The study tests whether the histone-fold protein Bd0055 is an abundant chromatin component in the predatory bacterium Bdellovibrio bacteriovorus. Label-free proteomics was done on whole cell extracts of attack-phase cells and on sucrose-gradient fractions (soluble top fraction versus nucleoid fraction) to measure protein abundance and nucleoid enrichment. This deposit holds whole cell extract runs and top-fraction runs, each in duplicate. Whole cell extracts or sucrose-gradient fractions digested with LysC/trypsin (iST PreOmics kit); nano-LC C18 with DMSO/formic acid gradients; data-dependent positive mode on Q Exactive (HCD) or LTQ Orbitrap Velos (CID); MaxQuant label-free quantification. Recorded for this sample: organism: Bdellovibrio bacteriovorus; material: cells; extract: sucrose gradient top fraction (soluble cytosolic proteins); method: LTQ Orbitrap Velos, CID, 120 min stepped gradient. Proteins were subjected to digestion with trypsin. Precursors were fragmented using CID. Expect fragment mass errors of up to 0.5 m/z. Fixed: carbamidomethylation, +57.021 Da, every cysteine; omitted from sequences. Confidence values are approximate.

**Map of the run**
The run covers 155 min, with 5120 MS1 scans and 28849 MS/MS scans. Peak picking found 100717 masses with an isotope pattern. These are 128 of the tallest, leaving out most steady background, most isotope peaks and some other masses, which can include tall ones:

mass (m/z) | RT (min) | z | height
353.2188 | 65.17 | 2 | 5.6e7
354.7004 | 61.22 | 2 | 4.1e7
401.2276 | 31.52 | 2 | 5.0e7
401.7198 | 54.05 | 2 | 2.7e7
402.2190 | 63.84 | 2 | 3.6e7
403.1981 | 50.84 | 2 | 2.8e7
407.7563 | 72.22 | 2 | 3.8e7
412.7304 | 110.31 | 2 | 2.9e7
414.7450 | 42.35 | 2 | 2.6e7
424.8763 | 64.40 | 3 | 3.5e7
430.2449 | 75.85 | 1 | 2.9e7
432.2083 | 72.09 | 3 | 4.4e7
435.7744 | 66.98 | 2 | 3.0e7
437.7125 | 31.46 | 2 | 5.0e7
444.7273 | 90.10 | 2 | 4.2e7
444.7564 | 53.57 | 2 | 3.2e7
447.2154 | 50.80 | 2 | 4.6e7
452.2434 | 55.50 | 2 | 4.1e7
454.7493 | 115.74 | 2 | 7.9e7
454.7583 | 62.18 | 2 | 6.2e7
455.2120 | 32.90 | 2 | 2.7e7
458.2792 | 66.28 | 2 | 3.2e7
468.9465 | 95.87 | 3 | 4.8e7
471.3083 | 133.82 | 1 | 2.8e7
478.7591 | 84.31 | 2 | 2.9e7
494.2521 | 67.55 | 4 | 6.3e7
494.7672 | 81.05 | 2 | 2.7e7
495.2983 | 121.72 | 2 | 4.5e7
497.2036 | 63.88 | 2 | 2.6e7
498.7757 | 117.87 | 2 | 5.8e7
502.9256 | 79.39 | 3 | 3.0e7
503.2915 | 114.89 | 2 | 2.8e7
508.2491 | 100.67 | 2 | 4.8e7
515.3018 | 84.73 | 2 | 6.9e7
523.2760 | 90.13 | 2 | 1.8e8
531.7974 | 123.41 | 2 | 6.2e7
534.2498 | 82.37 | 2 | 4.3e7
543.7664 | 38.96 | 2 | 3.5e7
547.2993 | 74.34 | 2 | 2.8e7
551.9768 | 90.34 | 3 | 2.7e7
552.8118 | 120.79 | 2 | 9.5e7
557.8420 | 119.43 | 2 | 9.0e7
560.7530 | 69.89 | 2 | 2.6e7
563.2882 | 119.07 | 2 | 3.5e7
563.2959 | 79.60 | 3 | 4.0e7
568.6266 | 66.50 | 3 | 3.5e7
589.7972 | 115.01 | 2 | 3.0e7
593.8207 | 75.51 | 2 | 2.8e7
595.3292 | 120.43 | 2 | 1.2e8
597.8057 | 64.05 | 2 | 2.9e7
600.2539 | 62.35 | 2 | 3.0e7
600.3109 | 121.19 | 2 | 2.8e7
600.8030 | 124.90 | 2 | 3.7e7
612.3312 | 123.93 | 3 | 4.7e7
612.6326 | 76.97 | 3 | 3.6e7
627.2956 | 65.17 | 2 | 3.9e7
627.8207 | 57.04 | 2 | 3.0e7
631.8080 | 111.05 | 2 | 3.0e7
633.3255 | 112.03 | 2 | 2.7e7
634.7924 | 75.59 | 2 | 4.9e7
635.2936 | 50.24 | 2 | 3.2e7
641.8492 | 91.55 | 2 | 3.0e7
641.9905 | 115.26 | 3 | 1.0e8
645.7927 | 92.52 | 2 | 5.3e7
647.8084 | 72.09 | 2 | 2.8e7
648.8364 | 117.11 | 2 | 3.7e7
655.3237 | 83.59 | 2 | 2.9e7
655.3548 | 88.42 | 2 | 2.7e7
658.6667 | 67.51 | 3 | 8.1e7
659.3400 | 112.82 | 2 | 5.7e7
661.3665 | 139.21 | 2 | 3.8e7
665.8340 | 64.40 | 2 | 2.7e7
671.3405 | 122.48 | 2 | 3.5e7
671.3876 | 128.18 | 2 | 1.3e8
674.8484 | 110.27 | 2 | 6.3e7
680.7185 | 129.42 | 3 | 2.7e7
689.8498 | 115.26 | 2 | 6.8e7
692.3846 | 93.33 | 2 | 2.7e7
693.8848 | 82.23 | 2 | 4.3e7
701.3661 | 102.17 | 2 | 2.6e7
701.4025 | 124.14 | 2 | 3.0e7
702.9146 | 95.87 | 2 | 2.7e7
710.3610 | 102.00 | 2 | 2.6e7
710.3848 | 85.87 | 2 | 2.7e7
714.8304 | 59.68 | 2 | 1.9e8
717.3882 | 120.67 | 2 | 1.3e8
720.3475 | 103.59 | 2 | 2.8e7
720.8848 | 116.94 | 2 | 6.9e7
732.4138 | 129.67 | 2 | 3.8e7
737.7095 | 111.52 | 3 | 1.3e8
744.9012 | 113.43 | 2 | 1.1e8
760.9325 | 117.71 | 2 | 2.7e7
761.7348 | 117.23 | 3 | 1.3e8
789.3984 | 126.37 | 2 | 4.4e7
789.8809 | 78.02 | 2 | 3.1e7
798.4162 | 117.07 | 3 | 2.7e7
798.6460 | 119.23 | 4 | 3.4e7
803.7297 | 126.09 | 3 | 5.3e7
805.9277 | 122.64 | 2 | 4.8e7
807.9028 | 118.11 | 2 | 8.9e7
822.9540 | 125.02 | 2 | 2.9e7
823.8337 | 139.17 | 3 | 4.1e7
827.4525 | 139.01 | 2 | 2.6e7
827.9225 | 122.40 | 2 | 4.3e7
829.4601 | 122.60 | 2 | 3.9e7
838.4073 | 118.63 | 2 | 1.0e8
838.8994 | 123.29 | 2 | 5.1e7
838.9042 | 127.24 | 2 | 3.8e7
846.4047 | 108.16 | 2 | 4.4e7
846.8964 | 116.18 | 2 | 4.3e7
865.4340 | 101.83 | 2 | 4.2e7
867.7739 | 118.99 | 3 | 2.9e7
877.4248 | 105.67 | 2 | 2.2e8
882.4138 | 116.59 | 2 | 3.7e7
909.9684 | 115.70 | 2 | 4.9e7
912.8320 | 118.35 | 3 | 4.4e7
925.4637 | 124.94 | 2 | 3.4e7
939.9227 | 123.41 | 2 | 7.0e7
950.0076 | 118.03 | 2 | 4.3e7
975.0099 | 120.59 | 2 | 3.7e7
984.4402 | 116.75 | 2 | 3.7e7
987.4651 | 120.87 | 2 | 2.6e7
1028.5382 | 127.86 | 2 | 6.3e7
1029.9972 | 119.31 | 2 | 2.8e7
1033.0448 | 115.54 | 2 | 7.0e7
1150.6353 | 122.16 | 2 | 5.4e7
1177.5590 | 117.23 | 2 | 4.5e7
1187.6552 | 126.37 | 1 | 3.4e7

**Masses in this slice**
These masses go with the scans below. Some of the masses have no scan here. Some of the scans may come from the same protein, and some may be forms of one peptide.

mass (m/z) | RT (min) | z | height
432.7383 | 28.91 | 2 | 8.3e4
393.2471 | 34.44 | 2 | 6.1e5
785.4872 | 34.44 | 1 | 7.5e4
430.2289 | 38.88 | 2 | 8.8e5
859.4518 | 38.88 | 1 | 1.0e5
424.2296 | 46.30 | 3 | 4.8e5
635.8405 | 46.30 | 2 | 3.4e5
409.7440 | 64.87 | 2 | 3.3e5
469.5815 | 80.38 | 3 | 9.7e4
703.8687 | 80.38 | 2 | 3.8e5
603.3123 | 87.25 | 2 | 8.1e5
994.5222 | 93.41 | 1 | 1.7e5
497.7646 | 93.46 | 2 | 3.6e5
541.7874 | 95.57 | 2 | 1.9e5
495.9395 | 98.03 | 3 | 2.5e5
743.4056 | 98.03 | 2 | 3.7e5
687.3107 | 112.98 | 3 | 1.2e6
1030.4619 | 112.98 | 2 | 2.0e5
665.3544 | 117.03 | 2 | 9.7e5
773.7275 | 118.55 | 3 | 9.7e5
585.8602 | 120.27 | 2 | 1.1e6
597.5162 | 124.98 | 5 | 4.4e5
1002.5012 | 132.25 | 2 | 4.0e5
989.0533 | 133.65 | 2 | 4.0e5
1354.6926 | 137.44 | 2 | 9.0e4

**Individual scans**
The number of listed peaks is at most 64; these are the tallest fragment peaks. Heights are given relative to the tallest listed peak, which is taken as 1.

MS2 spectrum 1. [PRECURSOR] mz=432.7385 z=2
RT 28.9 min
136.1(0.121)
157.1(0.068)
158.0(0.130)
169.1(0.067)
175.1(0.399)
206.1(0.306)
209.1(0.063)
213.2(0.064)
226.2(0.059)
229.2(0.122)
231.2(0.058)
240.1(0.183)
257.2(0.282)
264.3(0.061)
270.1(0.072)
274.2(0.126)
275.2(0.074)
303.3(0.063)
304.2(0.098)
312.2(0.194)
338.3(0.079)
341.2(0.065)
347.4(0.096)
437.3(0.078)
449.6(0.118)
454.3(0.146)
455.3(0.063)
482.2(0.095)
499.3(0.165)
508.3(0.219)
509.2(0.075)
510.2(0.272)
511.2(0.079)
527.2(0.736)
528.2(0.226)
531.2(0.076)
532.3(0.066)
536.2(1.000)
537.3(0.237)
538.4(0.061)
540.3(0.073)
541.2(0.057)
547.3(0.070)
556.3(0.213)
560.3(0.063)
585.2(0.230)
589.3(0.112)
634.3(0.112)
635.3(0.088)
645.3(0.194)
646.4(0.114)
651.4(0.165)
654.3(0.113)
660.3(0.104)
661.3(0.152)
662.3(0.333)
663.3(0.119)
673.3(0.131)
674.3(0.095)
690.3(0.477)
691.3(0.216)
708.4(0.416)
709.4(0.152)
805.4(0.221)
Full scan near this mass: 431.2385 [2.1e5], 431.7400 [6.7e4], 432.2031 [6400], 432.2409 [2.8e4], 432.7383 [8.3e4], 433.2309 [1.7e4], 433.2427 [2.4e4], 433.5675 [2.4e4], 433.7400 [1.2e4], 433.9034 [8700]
Possible identities:
#1 RGDVVYR (secure)
Peak annotations: 136.1 -> imm(Y), 157.1 -> y1-H2O, 158.0 -> y1-NH3, 175.1 -> y1, 312.2 -> b3-NH3, 338.3 -> y2, 437.3 -> y3, 499.3 -> a5, 510.2 -> b5-NH3, 511.2 -> b5-NH3 isotope, 527.2 -> b5, 528.2 -> b5 isotope, 536.2 -> y4, 537.3 -> y4 isotope, 634.3 -> y5-NH3, 651.4 -> y5, 673.3 -> b6-NH3, 690.3 -> b6, 708.4 -> y6, 709.4 -> y6 isotope

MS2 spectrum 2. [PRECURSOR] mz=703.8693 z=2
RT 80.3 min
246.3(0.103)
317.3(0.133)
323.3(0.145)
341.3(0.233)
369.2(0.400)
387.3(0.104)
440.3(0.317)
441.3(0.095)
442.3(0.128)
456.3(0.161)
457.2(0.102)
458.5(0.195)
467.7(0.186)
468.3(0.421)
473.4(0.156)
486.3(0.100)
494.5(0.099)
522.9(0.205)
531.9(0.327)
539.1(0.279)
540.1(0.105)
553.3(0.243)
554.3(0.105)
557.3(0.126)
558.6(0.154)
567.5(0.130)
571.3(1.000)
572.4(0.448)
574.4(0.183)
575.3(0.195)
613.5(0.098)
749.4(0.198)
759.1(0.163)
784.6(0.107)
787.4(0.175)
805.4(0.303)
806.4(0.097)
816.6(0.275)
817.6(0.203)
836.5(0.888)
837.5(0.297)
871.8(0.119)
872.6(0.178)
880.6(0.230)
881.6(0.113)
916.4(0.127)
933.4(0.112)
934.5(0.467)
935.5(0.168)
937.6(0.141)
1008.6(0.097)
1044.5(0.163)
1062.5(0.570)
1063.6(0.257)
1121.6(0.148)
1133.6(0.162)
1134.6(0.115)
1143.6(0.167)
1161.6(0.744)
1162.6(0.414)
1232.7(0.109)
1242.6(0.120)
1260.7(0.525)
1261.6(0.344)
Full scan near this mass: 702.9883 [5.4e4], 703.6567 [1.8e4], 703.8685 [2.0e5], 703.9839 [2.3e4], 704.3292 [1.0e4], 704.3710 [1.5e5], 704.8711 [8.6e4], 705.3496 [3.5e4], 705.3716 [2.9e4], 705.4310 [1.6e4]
Possible identities:
#1 ERLGDSFEQVVK (secure)
Peak annotations: 246.3 -> y2, 456.3 -> b4, 473.4 -> y4, 531.9 -> b9++, 553.3 -> b5-H2O, 571.3 -> b5, 572.4 -> b5 isotope, 749.4 -> y6, 787.4 -> b7-H2O, 805.4 -> b7, 806.4 -> b7 isotope, 836.5 -> y7, 837.5 -> y7 isotope, 916.4 -> b8-H2O, 933.4 -> y8-H2O, 934.5 -> b8, 935.5 -> b8 isotope, 1008.6 -> y9, 1044.5 -> b9-H2O, 1062.5 -> b9, 1063.6 -> b9 isotope, 1121.6 -> y10, 1133.6 -> a10, 1143.6 -> b10-H2O, 1161.6 -> b10, 1162.6 -> b10 isotope, 1242.6 -> b11-H2O, 1260.7 -> b11, 1261.6 -> b11 isotope

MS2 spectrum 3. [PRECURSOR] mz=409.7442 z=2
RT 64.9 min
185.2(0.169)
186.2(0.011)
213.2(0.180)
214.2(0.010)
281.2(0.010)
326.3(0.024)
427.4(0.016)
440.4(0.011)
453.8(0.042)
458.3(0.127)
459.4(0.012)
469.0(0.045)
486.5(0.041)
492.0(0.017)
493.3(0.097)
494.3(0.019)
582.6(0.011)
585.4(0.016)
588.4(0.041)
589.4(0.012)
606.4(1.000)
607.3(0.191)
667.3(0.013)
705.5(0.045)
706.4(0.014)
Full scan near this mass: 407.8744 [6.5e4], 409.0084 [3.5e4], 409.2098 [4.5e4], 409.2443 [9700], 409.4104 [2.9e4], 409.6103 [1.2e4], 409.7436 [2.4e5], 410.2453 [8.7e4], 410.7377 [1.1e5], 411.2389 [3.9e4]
Possible identities:
#1 IVLTGMGK (secure)
Peak annotations: 185.2 -> a2, 213.2 -> b2, 326.3 -> b3, 427.4 -> b4, 493.3 -> y5, 494.3 -> y5 isotope, 588.4 -> y6-H2O, 606.4 -> y6, 607.3 -> y6 isotope, 705.5 -> y7, 706.4 -> y7 isotope

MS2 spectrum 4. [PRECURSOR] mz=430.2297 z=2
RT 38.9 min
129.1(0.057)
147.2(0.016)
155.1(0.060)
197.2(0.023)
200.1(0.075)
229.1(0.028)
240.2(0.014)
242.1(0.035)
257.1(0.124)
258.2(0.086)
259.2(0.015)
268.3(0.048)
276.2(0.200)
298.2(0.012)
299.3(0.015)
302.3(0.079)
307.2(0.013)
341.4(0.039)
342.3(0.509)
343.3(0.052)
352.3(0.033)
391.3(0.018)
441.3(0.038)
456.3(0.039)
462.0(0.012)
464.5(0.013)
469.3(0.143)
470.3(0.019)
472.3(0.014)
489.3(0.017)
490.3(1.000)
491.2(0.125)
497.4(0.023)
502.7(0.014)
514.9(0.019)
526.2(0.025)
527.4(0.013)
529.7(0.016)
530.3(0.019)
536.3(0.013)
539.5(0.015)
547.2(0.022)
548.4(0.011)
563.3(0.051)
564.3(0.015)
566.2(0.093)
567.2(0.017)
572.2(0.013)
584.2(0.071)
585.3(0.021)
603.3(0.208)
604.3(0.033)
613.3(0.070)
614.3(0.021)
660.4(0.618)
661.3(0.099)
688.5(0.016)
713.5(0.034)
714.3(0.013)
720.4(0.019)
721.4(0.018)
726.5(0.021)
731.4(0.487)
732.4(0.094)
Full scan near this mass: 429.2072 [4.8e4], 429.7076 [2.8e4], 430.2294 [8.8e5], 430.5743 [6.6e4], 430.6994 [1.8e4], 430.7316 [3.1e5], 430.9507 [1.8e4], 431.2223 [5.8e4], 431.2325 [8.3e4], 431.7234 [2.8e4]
Possible identities:
#1 GAAGIVDEK (secure)
Peak annotations: 200.1 -> b3, 229.1 -> a4, 257.1 -> b4, 276.2 -> y2, 302.3 -> y5++, 352.3 -> b5-H2O, 441.3 -> a6, 469.3 -> b6, 470.3 -> b6 isotope, 490.3 -> y4, 491.2 -> y4 isotope, 566.2 -> b7-H2O, 567.2 -> b7-H2O isotope, 584.2 -> b7, 603.3 -> y5, 604.3 -> y5 isotope, 660.4 -> y6, 661.3 -> y6 isotope, 731.4 -> y7, 732.4 -> y7 isotope

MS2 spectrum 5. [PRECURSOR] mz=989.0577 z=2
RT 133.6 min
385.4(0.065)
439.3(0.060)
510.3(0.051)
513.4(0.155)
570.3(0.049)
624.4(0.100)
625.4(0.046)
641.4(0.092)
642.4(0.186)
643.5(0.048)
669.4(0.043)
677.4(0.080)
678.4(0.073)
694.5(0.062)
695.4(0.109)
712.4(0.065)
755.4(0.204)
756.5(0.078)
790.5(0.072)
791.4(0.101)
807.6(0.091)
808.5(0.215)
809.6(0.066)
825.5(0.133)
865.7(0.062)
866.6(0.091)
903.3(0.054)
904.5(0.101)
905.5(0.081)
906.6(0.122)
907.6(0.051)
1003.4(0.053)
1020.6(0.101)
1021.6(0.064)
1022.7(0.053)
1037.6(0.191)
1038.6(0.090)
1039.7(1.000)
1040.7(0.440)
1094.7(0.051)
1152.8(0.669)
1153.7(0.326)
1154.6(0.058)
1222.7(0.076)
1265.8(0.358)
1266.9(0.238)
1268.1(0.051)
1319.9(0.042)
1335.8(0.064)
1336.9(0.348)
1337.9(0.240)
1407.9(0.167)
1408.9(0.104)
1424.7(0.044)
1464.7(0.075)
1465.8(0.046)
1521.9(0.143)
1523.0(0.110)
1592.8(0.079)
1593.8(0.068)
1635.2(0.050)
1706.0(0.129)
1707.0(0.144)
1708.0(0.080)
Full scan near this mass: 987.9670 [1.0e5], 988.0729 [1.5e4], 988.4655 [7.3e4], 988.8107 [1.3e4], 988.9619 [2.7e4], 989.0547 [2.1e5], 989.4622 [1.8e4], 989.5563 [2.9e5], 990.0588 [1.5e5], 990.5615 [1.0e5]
Possible identities:
#1 MPNLNAALIVGQLEQLPR (secure)
Peak annotations: 385.4 -> y3, 439.3 -> b4-NH3, 513.4 -> y4, 570.3 -> b5, 624.4 -> b6-NH3 or y5-H2O, 641.4 -> b6, 642.4 -> y5, 643.5 -> y5 isotope, 694.5 -> b7-H2O, 695.4 -> b7-NH3, 712.4 -> b7, 755.4 -> y6, 756.5 -> y6 isotope, 807.6 -> b8-H2O, 808.5 -> b8-NH3, 809.6 -> b8-NH3 isotope, 825.5 -> b8, 1020.6 -> b10-NH3, 1037.6 -> b10, 1038.6 -> b10 isotope, 1039.7 -> y9, 1040.7 -> y9 isotope, 1094.7 -> b11, 1152.8 -> y10, 1153.7 -> y10 isotope, 1222.7 -> b12, 1265.8 -> y11, 1266.9 -> y11 isotope, 1319.9 -> y12-NH3, 1335.8 -> b13, 1336.9 -> y12, 1337.9 -> y12 isotope, 1407.9 -> y13, 1408.9 -> y13 isotope, 1464.7 -> b14, 1465.8 -> b14 isotope, 1521.9 -> y14, 1523.0 -> y14 isotope, 1592.8 -> b15, 1593.8 -> b15 isotope, 1706.0 -> b16, 1707.0 -> b16 isotope

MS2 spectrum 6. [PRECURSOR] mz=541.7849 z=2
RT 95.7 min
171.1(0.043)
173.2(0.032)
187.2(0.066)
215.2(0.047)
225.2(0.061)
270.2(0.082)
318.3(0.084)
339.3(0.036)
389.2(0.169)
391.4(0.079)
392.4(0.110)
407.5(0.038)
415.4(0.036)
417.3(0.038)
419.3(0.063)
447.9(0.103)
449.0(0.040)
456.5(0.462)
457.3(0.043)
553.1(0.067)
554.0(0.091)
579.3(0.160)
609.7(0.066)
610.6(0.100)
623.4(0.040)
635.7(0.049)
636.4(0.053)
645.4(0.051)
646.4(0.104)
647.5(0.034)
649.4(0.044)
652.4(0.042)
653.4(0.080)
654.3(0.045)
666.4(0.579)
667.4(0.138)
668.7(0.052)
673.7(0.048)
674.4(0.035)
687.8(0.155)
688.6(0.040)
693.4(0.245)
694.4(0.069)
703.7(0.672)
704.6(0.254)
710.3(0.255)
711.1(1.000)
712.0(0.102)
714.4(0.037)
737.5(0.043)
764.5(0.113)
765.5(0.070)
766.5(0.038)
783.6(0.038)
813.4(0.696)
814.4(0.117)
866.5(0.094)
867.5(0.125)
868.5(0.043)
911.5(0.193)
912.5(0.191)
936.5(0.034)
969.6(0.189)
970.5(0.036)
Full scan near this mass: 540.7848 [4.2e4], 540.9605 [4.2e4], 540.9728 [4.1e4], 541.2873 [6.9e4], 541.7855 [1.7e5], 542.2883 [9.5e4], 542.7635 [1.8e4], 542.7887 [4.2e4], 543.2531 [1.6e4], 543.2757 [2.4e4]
Possible identities:
#1 IGVFSFNGNK (secure)
Peak annotations: 171.1 -> b2, 270.2 -> b3, 318.3 -> y3, 389.2 -> a4, 417.3 -> b4, 447.9 -> y8-H2O++, 579.3 -> y5, 623.4 -> a6, 649.4 -> y6-NH3, 666.4 -> y6, 667.4 -> y6 isotope, 765.5 -> b7, 766.5 -> b7 isotope, 813.4 -> y7, 814.4 -> y7 isotope, 912.5 -> y8, 936.5 -> b9, 969.6 -> y9, 970.5 -> y9 isotope

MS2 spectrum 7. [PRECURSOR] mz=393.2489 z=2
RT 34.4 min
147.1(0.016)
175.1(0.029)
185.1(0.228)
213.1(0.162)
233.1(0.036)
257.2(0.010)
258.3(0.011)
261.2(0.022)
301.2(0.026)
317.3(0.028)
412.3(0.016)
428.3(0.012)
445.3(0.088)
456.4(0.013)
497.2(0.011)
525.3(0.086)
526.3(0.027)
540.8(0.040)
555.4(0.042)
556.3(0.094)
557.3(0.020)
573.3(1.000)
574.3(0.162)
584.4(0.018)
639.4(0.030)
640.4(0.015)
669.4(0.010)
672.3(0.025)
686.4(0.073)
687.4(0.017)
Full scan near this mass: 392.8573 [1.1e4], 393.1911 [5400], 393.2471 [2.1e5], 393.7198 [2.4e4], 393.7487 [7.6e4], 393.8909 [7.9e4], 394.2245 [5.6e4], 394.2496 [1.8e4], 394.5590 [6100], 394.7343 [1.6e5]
Possible identities:
#1 VIQQGLK (secure)
Peak annotations: 147.1 -> y1, 185.1 -> a2, 213.1 -> b2, 317.3 -> y3, 445.3 -> y4, 526.3 -> b5, 555.4 -> y5-H2O, 556.3 -> y5-NH3, 557.3 -> y5-NH3 isotope, 573.3 -> y5, 574.3 -> y5 isotope, 639.4 -> b6, 640.4 -> b6 isotope, 686.4 -> y6, 687.4 -> y6 isotope

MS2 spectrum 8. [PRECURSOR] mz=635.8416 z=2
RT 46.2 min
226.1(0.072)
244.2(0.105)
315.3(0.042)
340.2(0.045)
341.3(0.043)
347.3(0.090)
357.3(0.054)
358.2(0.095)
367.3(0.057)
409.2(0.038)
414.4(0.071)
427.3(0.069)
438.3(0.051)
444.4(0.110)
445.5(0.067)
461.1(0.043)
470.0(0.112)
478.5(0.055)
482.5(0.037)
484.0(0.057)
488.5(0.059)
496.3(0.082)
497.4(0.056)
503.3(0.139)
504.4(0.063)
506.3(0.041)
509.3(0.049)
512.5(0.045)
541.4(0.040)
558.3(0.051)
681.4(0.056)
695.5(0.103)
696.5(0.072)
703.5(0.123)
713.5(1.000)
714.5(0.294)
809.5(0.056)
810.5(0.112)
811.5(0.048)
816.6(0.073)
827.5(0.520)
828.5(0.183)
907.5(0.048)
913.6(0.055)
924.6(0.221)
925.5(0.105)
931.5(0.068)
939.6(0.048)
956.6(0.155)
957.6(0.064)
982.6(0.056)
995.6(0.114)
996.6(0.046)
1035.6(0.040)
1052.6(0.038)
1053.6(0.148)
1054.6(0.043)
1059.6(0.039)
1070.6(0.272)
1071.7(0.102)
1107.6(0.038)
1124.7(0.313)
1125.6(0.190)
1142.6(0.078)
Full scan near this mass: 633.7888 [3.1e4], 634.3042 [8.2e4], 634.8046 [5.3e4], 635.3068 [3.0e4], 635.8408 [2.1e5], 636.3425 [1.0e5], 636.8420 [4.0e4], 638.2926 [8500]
Possible identities:
#1 SINENPLRAEK (secure)
Peak annotations: 315.3 -> b3, 347.3 -> y3, 357.3 -> y6++, 414.4 -> y7++, 427.3 -> b4-NH3, 444.4 -> b4, 470.0 -> y8-H2O++, 503.3 -> y4, 504.4 -> y4 isotope, 541.4 -> b5-NH3, 558.3 -> b5, 695.5 -> y6-H2O, 713.5 -> y6, 714.5 -> y6 isotope, 809.5 -> y7-H2O, 810.5 -> y7-NH3, 811.5 -> y7-NH3 isotope, 827.5 -> y7, 828.5 -> y7 isotope, 907.5 -> b8-NH3, 924.6 -> b8, 925.5 -> b8 isotope, 939.6 -> y8-NH3, 956.6 -> y8, 957.6 -> y8 isotope, 995.6 -> b9, 996.6 -> b9 isotope, 1052.6 -> y9-H2O, 1053.6 -> y9-NH3, 1054.6 -> y9-NH3 isotope, 1070.6 -> y9, 1071.7 -> y9 isotope, 1107.6 -> b10-NH3, 1124.7 -> b10, 1125.6 -> b10 isotope

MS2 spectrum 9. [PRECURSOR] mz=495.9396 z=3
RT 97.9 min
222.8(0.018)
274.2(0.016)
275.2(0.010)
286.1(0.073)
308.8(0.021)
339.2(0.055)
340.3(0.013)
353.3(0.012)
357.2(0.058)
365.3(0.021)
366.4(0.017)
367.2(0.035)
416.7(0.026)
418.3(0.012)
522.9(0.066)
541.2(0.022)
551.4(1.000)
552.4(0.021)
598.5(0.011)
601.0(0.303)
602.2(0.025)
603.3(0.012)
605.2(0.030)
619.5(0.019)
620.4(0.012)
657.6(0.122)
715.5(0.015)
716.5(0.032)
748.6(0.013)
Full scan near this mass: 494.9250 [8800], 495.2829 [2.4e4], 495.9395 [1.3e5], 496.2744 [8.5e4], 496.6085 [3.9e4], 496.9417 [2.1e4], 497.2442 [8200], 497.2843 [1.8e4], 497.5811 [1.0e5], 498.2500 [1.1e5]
Possible identities:
#1 GDLVGVITDGDIRR (secure)
Peak annotations: 286.1 -> b3, 308.8 -> y5++, 367.2 -> b4-H2O, 416.7 -> y7++, 522.9 -> y9++, 551.4 -> y10++, 601.0 -> y11++, 657.6 -> y12++

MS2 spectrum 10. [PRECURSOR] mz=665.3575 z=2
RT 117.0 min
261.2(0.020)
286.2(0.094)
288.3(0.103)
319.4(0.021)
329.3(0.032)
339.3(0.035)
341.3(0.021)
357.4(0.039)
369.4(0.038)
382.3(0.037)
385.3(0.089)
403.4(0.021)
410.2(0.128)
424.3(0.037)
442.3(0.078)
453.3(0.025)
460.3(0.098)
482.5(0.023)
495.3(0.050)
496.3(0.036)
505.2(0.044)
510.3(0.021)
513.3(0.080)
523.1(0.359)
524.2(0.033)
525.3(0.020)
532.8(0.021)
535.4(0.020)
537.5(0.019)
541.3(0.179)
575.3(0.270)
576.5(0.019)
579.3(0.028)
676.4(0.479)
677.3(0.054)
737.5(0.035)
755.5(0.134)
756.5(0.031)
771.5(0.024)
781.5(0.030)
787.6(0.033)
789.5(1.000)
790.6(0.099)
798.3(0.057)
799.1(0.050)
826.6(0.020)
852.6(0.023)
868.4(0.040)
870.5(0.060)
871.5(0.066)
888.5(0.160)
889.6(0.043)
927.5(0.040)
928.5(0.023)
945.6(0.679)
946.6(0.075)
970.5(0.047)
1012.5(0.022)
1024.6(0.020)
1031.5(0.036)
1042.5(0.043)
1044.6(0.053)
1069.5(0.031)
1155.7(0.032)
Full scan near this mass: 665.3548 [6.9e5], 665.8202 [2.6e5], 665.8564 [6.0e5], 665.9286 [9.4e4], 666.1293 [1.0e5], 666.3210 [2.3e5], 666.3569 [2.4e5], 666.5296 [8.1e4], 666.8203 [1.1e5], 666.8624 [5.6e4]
Possible identities:
#1 GDLVGVITDGDIR (secure)
Peak annotations: 286.2 -> b3, 288.3 -> y2, 385.3 -> b4 or y3-H2O, 403.4 -> y3, 424.3 -> b5-H2O, 460.3 -> y4, 523.1 -> y10++, 541.3 -> b6, 575.3 -> y5, 576.5 -> y5 isotope, 676.4 -> y6, 677.3 -> y6 isotope, 737.5 -> b8-H2O, 755.5 -> b8, 756.5 -> b8 isotope, 771.5 -> y7-H2O, 789.5 -> y7, 790.6 -> y7 isotope, 852.6 -> b9-H2O, 871.5 -> y8-NH3, 888.5 -> y8, 889.6 -> y8 isotope, 945.6 -> y9, 946.6 -> y9 isotope, 1024.6 -> b11-H2O, 1042.5 -> b11, 1044.6 -> y10, 1155.7 -> b12

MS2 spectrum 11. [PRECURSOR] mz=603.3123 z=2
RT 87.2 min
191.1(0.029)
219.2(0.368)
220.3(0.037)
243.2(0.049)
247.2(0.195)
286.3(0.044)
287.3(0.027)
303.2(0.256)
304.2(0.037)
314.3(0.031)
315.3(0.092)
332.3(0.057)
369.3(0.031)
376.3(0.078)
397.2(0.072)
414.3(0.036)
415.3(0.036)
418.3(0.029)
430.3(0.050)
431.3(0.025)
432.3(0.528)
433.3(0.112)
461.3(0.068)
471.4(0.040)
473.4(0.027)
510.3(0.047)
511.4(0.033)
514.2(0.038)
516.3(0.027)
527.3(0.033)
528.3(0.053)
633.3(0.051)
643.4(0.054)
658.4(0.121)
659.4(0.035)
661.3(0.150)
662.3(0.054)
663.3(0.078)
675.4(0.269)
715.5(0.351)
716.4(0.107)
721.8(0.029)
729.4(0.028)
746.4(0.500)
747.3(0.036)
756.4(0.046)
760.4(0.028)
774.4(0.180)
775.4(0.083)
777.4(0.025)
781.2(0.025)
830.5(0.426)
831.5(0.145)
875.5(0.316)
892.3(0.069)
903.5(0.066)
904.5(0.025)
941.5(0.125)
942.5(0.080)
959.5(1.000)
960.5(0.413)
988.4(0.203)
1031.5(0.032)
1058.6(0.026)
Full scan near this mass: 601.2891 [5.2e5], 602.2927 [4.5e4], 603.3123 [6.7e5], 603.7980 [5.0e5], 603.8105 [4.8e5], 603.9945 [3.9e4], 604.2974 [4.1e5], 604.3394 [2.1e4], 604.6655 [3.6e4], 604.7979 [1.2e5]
Possible identities:
#1 FVEDGLIEQR (secure)
Peak annotations: 219.2 -> a2, 247.2 -> b2, 286.3 -> y2-NH3, 303.2 -> y2, 376.3 -> b3, 414.3 -> y3-H2O, 432.3 -> y3, 433.3 -> y3 isotope, 473.4 -> b4-H2O, 527.3 -> y4-H2O, 528.3 -> y4-NH3, 633.3 -> a6, 643.4 -> b6-H2O, 658.4 -> y5, 659.4 -> y5 isotope, 661.3 -> b6, 662.3 -> b6 isotope, 715.5 -> y6, 716.4 -> y6 isotope, 756.4 -> b7-H2O, 774.4 -> b7, 775.4 -> b7 isotope, 830.5 -> y7, 831.5 -> y7 isotope, 903.5 -> b8, 904.5 -> b8 isotope, 941.5 -> y8-H2O, 959.5 -> y8, 960.5 -> y8 isotope, 1031.5 -> b9, 1058.6 -> y9

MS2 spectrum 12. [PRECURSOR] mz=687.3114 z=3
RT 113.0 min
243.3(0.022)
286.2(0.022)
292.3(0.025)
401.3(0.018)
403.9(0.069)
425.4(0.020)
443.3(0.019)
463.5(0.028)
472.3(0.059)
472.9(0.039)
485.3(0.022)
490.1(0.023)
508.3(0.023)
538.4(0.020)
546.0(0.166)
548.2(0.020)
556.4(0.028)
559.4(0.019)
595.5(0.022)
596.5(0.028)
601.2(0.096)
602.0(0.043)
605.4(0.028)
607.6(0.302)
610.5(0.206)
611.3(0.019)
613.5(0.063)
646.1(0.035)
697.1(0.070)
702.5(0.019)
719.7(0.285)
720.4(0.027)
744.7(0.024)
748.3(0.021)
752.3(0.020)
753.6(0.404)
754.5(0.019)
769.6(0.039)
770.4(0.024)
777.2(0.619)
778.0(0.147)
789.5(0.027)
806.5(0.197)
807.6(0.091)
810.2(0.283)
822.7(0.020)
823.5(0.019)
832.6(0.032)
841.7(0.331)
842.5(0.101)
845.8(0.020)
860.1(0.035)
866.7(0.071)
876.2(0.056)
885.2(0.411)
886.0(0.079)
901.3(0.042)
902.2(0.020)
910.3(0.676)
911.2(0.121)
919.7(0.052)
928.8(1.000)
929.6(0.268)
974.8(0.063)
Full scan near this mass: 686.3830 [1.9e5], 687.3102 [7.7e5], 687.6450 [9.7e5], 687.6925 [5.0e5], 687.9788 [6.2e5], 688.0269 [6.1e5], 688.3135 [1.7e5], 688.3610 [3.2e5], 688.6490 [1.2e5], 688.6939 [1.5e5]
Possible identities:
#1 GFSSEDFAEFHPGGSLGYR (secure)
Peak annotations: 292.3 -> b3, 472.3 -> y9++, 546.0 -> y10++, 595.5 -> y5, 601.2 -> y11-H2O++, 610.5 -> y11++, 646.1 -> y12++, 719.7 -> y13++, 777.2 -> y14++ or b15++, 806.5 -> y8, 807.6 -> y8 isotope, 841.7 -> y15++, 885.2 -> y16++, 928.8 -> y17++

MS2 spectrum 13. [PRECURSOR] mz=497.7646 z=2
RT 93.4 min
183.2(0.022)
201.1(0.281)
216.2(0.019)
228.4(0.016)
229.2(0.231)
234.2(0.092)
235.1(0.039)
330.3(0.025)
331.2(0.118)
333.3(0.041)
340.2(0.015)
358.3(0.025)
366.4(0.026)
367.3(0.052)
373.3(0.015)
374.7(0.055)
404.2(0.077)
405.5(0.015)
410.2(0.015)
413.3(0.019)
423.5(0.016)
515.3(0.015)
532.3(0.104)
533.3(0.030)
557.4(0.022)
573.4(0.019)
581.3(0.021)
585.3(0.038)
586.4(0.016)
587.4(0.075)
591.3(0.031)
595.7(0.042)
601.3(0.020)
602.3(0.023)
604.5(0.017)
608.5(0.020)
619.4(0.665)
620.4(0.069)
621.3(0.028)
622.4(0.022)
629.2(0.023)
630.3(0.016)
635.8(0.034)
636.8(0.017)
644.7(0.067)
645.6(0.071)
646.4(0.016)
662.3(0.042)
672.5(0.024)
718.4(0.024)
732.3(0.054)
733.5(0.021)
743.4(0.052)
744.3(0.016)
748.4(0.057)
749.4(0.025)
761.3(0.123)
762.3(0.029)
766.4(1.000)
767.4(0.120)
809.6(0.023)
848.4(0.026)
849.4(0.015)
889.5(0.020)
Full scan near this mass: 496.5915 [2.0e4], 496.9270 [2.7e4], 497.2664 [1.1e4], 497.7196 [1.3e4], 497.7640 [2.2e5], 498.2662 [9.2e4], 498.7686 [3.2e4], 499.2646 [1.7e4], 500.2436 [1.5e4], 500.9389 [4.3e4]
Possible identities:
#1 DLFSQAVSK (secure)
Peak annotations: 201.1 -> a2, 229.2 -> b2, 234.2 -> y2, 333.3 -> y3, 358.3 -> b3-H2O, 404.2 -> y4, 532.3 -> y5, 533.3 -> y5 isotope, 591.3 -> b5, 601.3 -> y6-H2O, 602.3 -> y6-NH3, 619.4 -> y6, 620.4 -> y6 isotope, 662.3 -> b6, 743.4 -> b7-H2O, 748.4 -> y7-H2O, 761.3 -> b7, 762.3 -> b7 isotope, 766.4 -> y7, 767.4 -> y7 isotope, 848.4 -> b8, 849.4 -> b8 isotope

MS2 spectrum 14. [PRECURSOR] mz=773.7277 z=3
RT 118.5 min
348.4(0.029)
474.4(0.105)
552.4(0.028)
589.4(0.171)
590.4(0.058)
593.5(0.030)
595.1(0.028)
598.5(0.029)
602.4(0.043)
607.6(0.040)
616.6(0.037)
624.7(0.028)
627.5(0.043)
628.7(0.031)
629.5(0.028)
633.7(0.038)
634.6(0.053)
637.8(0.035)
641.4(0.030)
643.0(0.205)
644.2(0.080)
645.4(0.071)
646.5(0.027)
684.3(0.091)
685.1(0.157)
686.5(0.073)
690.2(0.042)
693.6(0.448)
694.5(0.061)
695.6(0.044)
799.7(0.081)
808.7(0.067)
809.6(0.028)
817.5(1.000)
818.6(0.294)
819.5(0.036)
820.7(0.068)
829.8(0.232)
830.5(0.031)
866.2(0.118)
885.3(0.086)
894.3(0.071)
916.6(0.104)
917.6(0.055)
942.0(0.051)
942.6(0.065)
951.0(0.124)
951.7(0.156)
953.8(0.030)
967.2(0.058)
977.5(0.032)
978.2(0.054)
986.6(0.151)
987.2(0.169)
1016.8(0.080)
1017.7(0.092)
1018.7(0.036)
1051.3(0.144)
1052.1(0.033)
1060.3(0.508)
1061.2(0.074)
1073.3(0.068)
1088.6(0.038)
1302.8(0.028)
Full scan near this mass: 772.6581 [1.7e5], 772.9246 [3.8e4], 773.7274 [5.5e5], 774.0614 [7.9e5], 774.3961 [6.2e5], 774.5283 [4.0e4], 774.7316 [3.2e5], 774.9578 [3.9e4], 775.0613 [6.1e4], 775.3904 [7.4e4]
Possible identities:
#1 SLFANEPYHATATVIDDSVLR (secure)
Peak annotations: 348.4 -> b3, 474.4 -> y4, 589.4 -> y5, 590.4 -> y5 isotope, 616.6 -> b11++, 643.0 -> b12-H2O++, 645.4 -> b6-NH3, 646.5 -> b6-NH3 isotope, 686.5 -> y6-H2O, 693.6 -> b13-H2O++, 799.7 -> b15-H2O++, 808.7 -> b15++, 817.5 -> y7, 818.6 -> y7 isotope, 829.8 -> y15++, 866.2 -> b16++, 916.6 -> y8, 917.6 -> y8 isotope, 951.0 -> y17++, 967.2 -> b18++, 986.6 -> y18++, 1016.8 -> b19++, 1017.7 -> y9, 1018.7 -> y9 isotope, 1051.3 -> y19-H2O++, 1060.3 -> y19++, 1073.3 -> b20++, 1088.6 -> y10, 1302.8 -> b12

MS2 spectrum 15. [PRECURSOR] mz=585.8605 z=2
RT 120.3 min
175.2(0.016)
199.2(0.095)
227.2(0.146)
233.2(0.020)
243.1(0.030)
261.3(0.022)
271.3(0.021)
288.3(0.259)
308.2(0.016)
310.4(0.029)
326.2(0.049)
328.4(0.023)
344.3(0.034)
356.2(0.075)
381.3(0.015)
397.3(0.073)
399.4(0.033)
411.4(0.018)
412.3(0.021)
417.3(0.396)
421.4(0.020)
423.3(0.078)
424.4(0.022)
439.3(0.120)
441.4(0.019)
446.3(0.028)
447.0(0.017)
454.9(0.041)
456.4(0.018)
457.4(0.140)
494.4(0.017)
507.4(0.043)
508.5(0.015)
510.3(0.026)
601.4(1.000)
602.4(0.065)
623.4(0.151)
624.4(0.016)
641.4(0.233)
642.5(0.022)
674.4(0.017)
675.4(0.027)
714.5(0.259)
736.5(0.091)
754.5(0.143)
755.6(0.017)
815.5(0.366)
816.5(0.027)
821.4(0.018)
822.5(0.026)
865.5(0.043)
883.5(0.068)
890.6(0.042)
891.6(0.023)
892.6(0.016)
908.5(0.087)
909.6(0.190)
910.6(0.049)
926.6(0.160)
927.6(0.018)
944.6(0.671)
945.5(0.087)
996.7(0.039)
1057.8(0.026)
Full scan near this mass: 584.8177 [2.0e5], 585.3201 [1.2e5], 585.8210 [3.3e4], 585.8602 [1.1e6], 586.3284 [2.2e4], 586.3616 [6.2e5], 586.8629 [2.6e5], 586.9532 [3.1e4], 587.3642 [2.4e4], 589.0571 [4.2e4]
Possible identities:
#1 LLETLAIELR (secure)
Peak annotations: 175.2 -> y1, 199.2 -> a2, 227.2 -> b2, 271.3 -> y2-NH3, 288.3 -> y2, 328.4 -> a3, 356.2 -> b3, 417.3 -> y3, 439.3 -> b4-H2O, 457.4 -> b4, 601.4 -> y5, 602.4 -> y5 isotope, 623.4 -> b6-H2O, 624.4 -> b6-H2O isotope, 641.4 -> b6, 642.5 -> b6 isotope, 714.5 -> y6, 736.5 -> b7-H2O, 754.5 -> b7, 755.6 -> b7 isotope, 815.5 -> y7, 816.5 -> y7 isotope, 865.5 -> b8-H2O, 883.5 -> b8, 926.6 -> y8-H2O, 944.6 -> y8, 945.5 -> y8 isotope, 996.7 -> b9, 1057.8 -> y9

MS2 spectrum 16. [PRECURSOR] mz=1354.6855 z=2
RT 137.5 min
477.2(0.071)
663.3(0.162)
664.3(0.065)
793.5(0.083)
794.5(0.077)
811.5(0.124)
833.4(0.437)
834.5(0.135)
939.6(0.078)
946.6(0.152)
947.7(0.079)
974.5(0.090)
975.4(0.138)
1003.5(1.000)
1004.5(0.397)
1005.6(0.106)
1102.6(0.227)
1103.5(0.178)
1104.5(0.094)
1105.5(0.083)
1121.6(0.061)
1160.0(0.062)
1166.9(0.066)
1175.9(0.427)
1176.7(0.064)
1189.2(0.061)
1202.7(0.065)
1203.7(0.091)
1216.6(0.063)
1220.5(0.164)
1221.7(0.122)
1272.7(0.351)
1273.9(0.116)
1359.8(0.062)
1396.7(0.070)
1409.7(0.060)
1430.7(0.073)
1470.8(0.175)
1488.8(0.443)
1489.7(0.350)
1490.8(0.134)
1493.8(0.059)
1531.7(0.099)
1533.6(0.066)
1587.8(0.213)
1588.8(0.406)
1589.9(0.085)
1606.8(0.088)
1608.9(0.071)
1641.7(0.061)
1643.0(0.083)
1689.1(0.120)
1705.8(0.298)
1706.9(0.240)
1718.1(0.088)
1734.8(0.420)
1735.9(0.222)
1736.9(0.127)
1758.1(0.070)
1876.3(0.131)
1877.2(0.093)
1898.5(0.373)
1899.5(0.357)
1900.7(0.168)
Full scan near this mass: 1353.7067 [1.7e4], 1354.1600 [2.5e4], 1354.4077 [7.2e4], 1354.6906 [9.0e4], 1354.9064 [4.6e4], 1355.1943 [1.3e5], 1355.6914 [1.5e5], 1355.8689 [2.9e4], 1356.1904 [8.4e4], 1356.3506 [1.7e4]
Possible identities:
#1 AGETPQNIYFVESGLVGLGLWGESGK (secure)
Peak annotations: 477.2 -> y5, 663.3 -> y6, 664.3 -> y6 isotope, 811.5 -> b8, 833.4 -> y8, 834.5 -> y8 isotope, 946.6 -> y9, 947.7 -> y9 isotope, 974.5 -> b9, 1003.5 -> y10, 1004.5 -> y10 isotope, 1102.6 -> y11, 1121.6 -> b10, 1175.9 -> y22++, 1202.7 -> b11-H2O, 1220.5 -> b11, 1221.7 -> b11 isotope, 1272.7 -> y13, 1273.9 -> y13 isotope, 1359.8 -> y14, 1470.8 -> y15-H2O, 1488.8 -> y15, 1489.7 -> y15 isotope, 1493.8 -> b14, 1587.8 -> y16, 1588.8 -> b15-H2O, 1589.9 -> b15-H2O isotope, 1606.8 -> b15, 1705.8 -> b16, 1706.9 -> b16 isotope, 1734.8 -> y17, 1735.9 -> y17 isotope

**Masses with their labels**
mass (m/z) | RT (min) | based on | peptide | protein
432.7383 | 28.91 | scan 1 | RGDVVYR | Crp/Fnr family transcriptional regulator (Q6MNF7)
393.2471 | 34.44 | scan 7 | VIQQGLK | kpsF
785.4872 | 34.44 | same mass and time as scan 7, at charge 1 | VIQQGLK | kpsF
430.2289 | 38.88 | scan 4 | GAAGIVDEK | kpsF
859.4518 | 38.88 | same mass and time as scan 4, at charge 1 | GAAGIVDEK | kpsF
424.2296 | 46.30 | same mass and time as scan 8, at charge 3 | SINENPLRAEK | lysS
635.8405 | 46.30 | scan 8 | SINENPLRAEK | lysS
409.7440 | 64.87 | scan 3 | IVLTGMGK | kpsF
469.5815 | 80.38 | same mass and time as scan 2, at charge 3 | ERLGDSFEQVVK | kpsF
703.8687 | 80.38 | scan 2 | ERLGDSFEQVVK | kpsF
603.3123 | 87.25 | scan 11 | FVEDGLIEQR | Crp/Fnr family transcriptional regulator (Q6MNF7)
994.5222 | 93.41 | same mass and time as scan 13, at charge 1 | DLFSQAVSK | Crp/Fnr family transcriptional regulator (Q6MNF7)
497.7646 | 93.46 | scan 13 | DLFSQAVSK | Crp/Fnr family transcriptional regulator (Q6MNF7)
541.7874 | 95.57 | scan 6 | IGVFSFNGNK | GDP-perosamine synthase (Q6MMF4)
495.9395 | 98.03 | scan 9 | GDLVGVITDGDIRR | kpsF
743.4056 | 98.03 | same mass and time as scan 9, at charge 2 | GDLVGVITDGDIRR | kpsF
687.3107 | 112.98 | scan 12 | GFSSEDFAEFHPGGSLGYR | kpsF
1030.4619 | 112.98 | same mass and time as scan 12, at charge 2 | GFSSEDFAEFHPGGSLGYR | kpsF
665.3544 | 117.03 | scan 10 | GDLVGVITDGDIR | kpsF
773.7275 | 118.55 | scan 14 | SLFANEPYHATATVIDDSVLR | Crp/Fnr family transcriptional regulator (Q6MNF7)
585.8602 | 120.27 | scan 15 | LLETLAIELR | Crp/Fnr family transcriptional regulator (Q6MNF7)
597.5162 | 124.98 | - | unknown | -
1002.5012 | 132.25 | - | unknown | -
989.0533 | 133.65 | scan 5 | MPNLNAALIVGQLEQLPR | GDP-perosamine synthase (Q6MMF4)
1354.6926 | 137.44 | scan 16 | AGETPQNIYFVESGLVGLGLWGESGK | Crp/Fnr family transcriptional regulator (Q6MNF7)

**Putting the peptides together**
- Scans 1, 11, 13, 14, 15 and 16: 6 peptides of Crp/Fnr family transcriptional regulator (Bd1300, Q6MNF7). These scans cover residues 5-13, 17-49, 66-86, 107-116 and 173-182 of its 198 residues.
- Scans 2, 3, 4, 7, 9, 10 and 12: 7 peptides of Polysialic acid capsule expression protein (kpsF, Q6MPN9). These scans cover residues 4-10, 24-35, 44-51, 175-193 and 231-253 of its 326 residues.
- Scans 5 and 6: 2 peptides of GDP-perosamine synthase (Bd1679, Q6MMF4). These scans cover residues 205-214 and 261-278 of its 382 residues.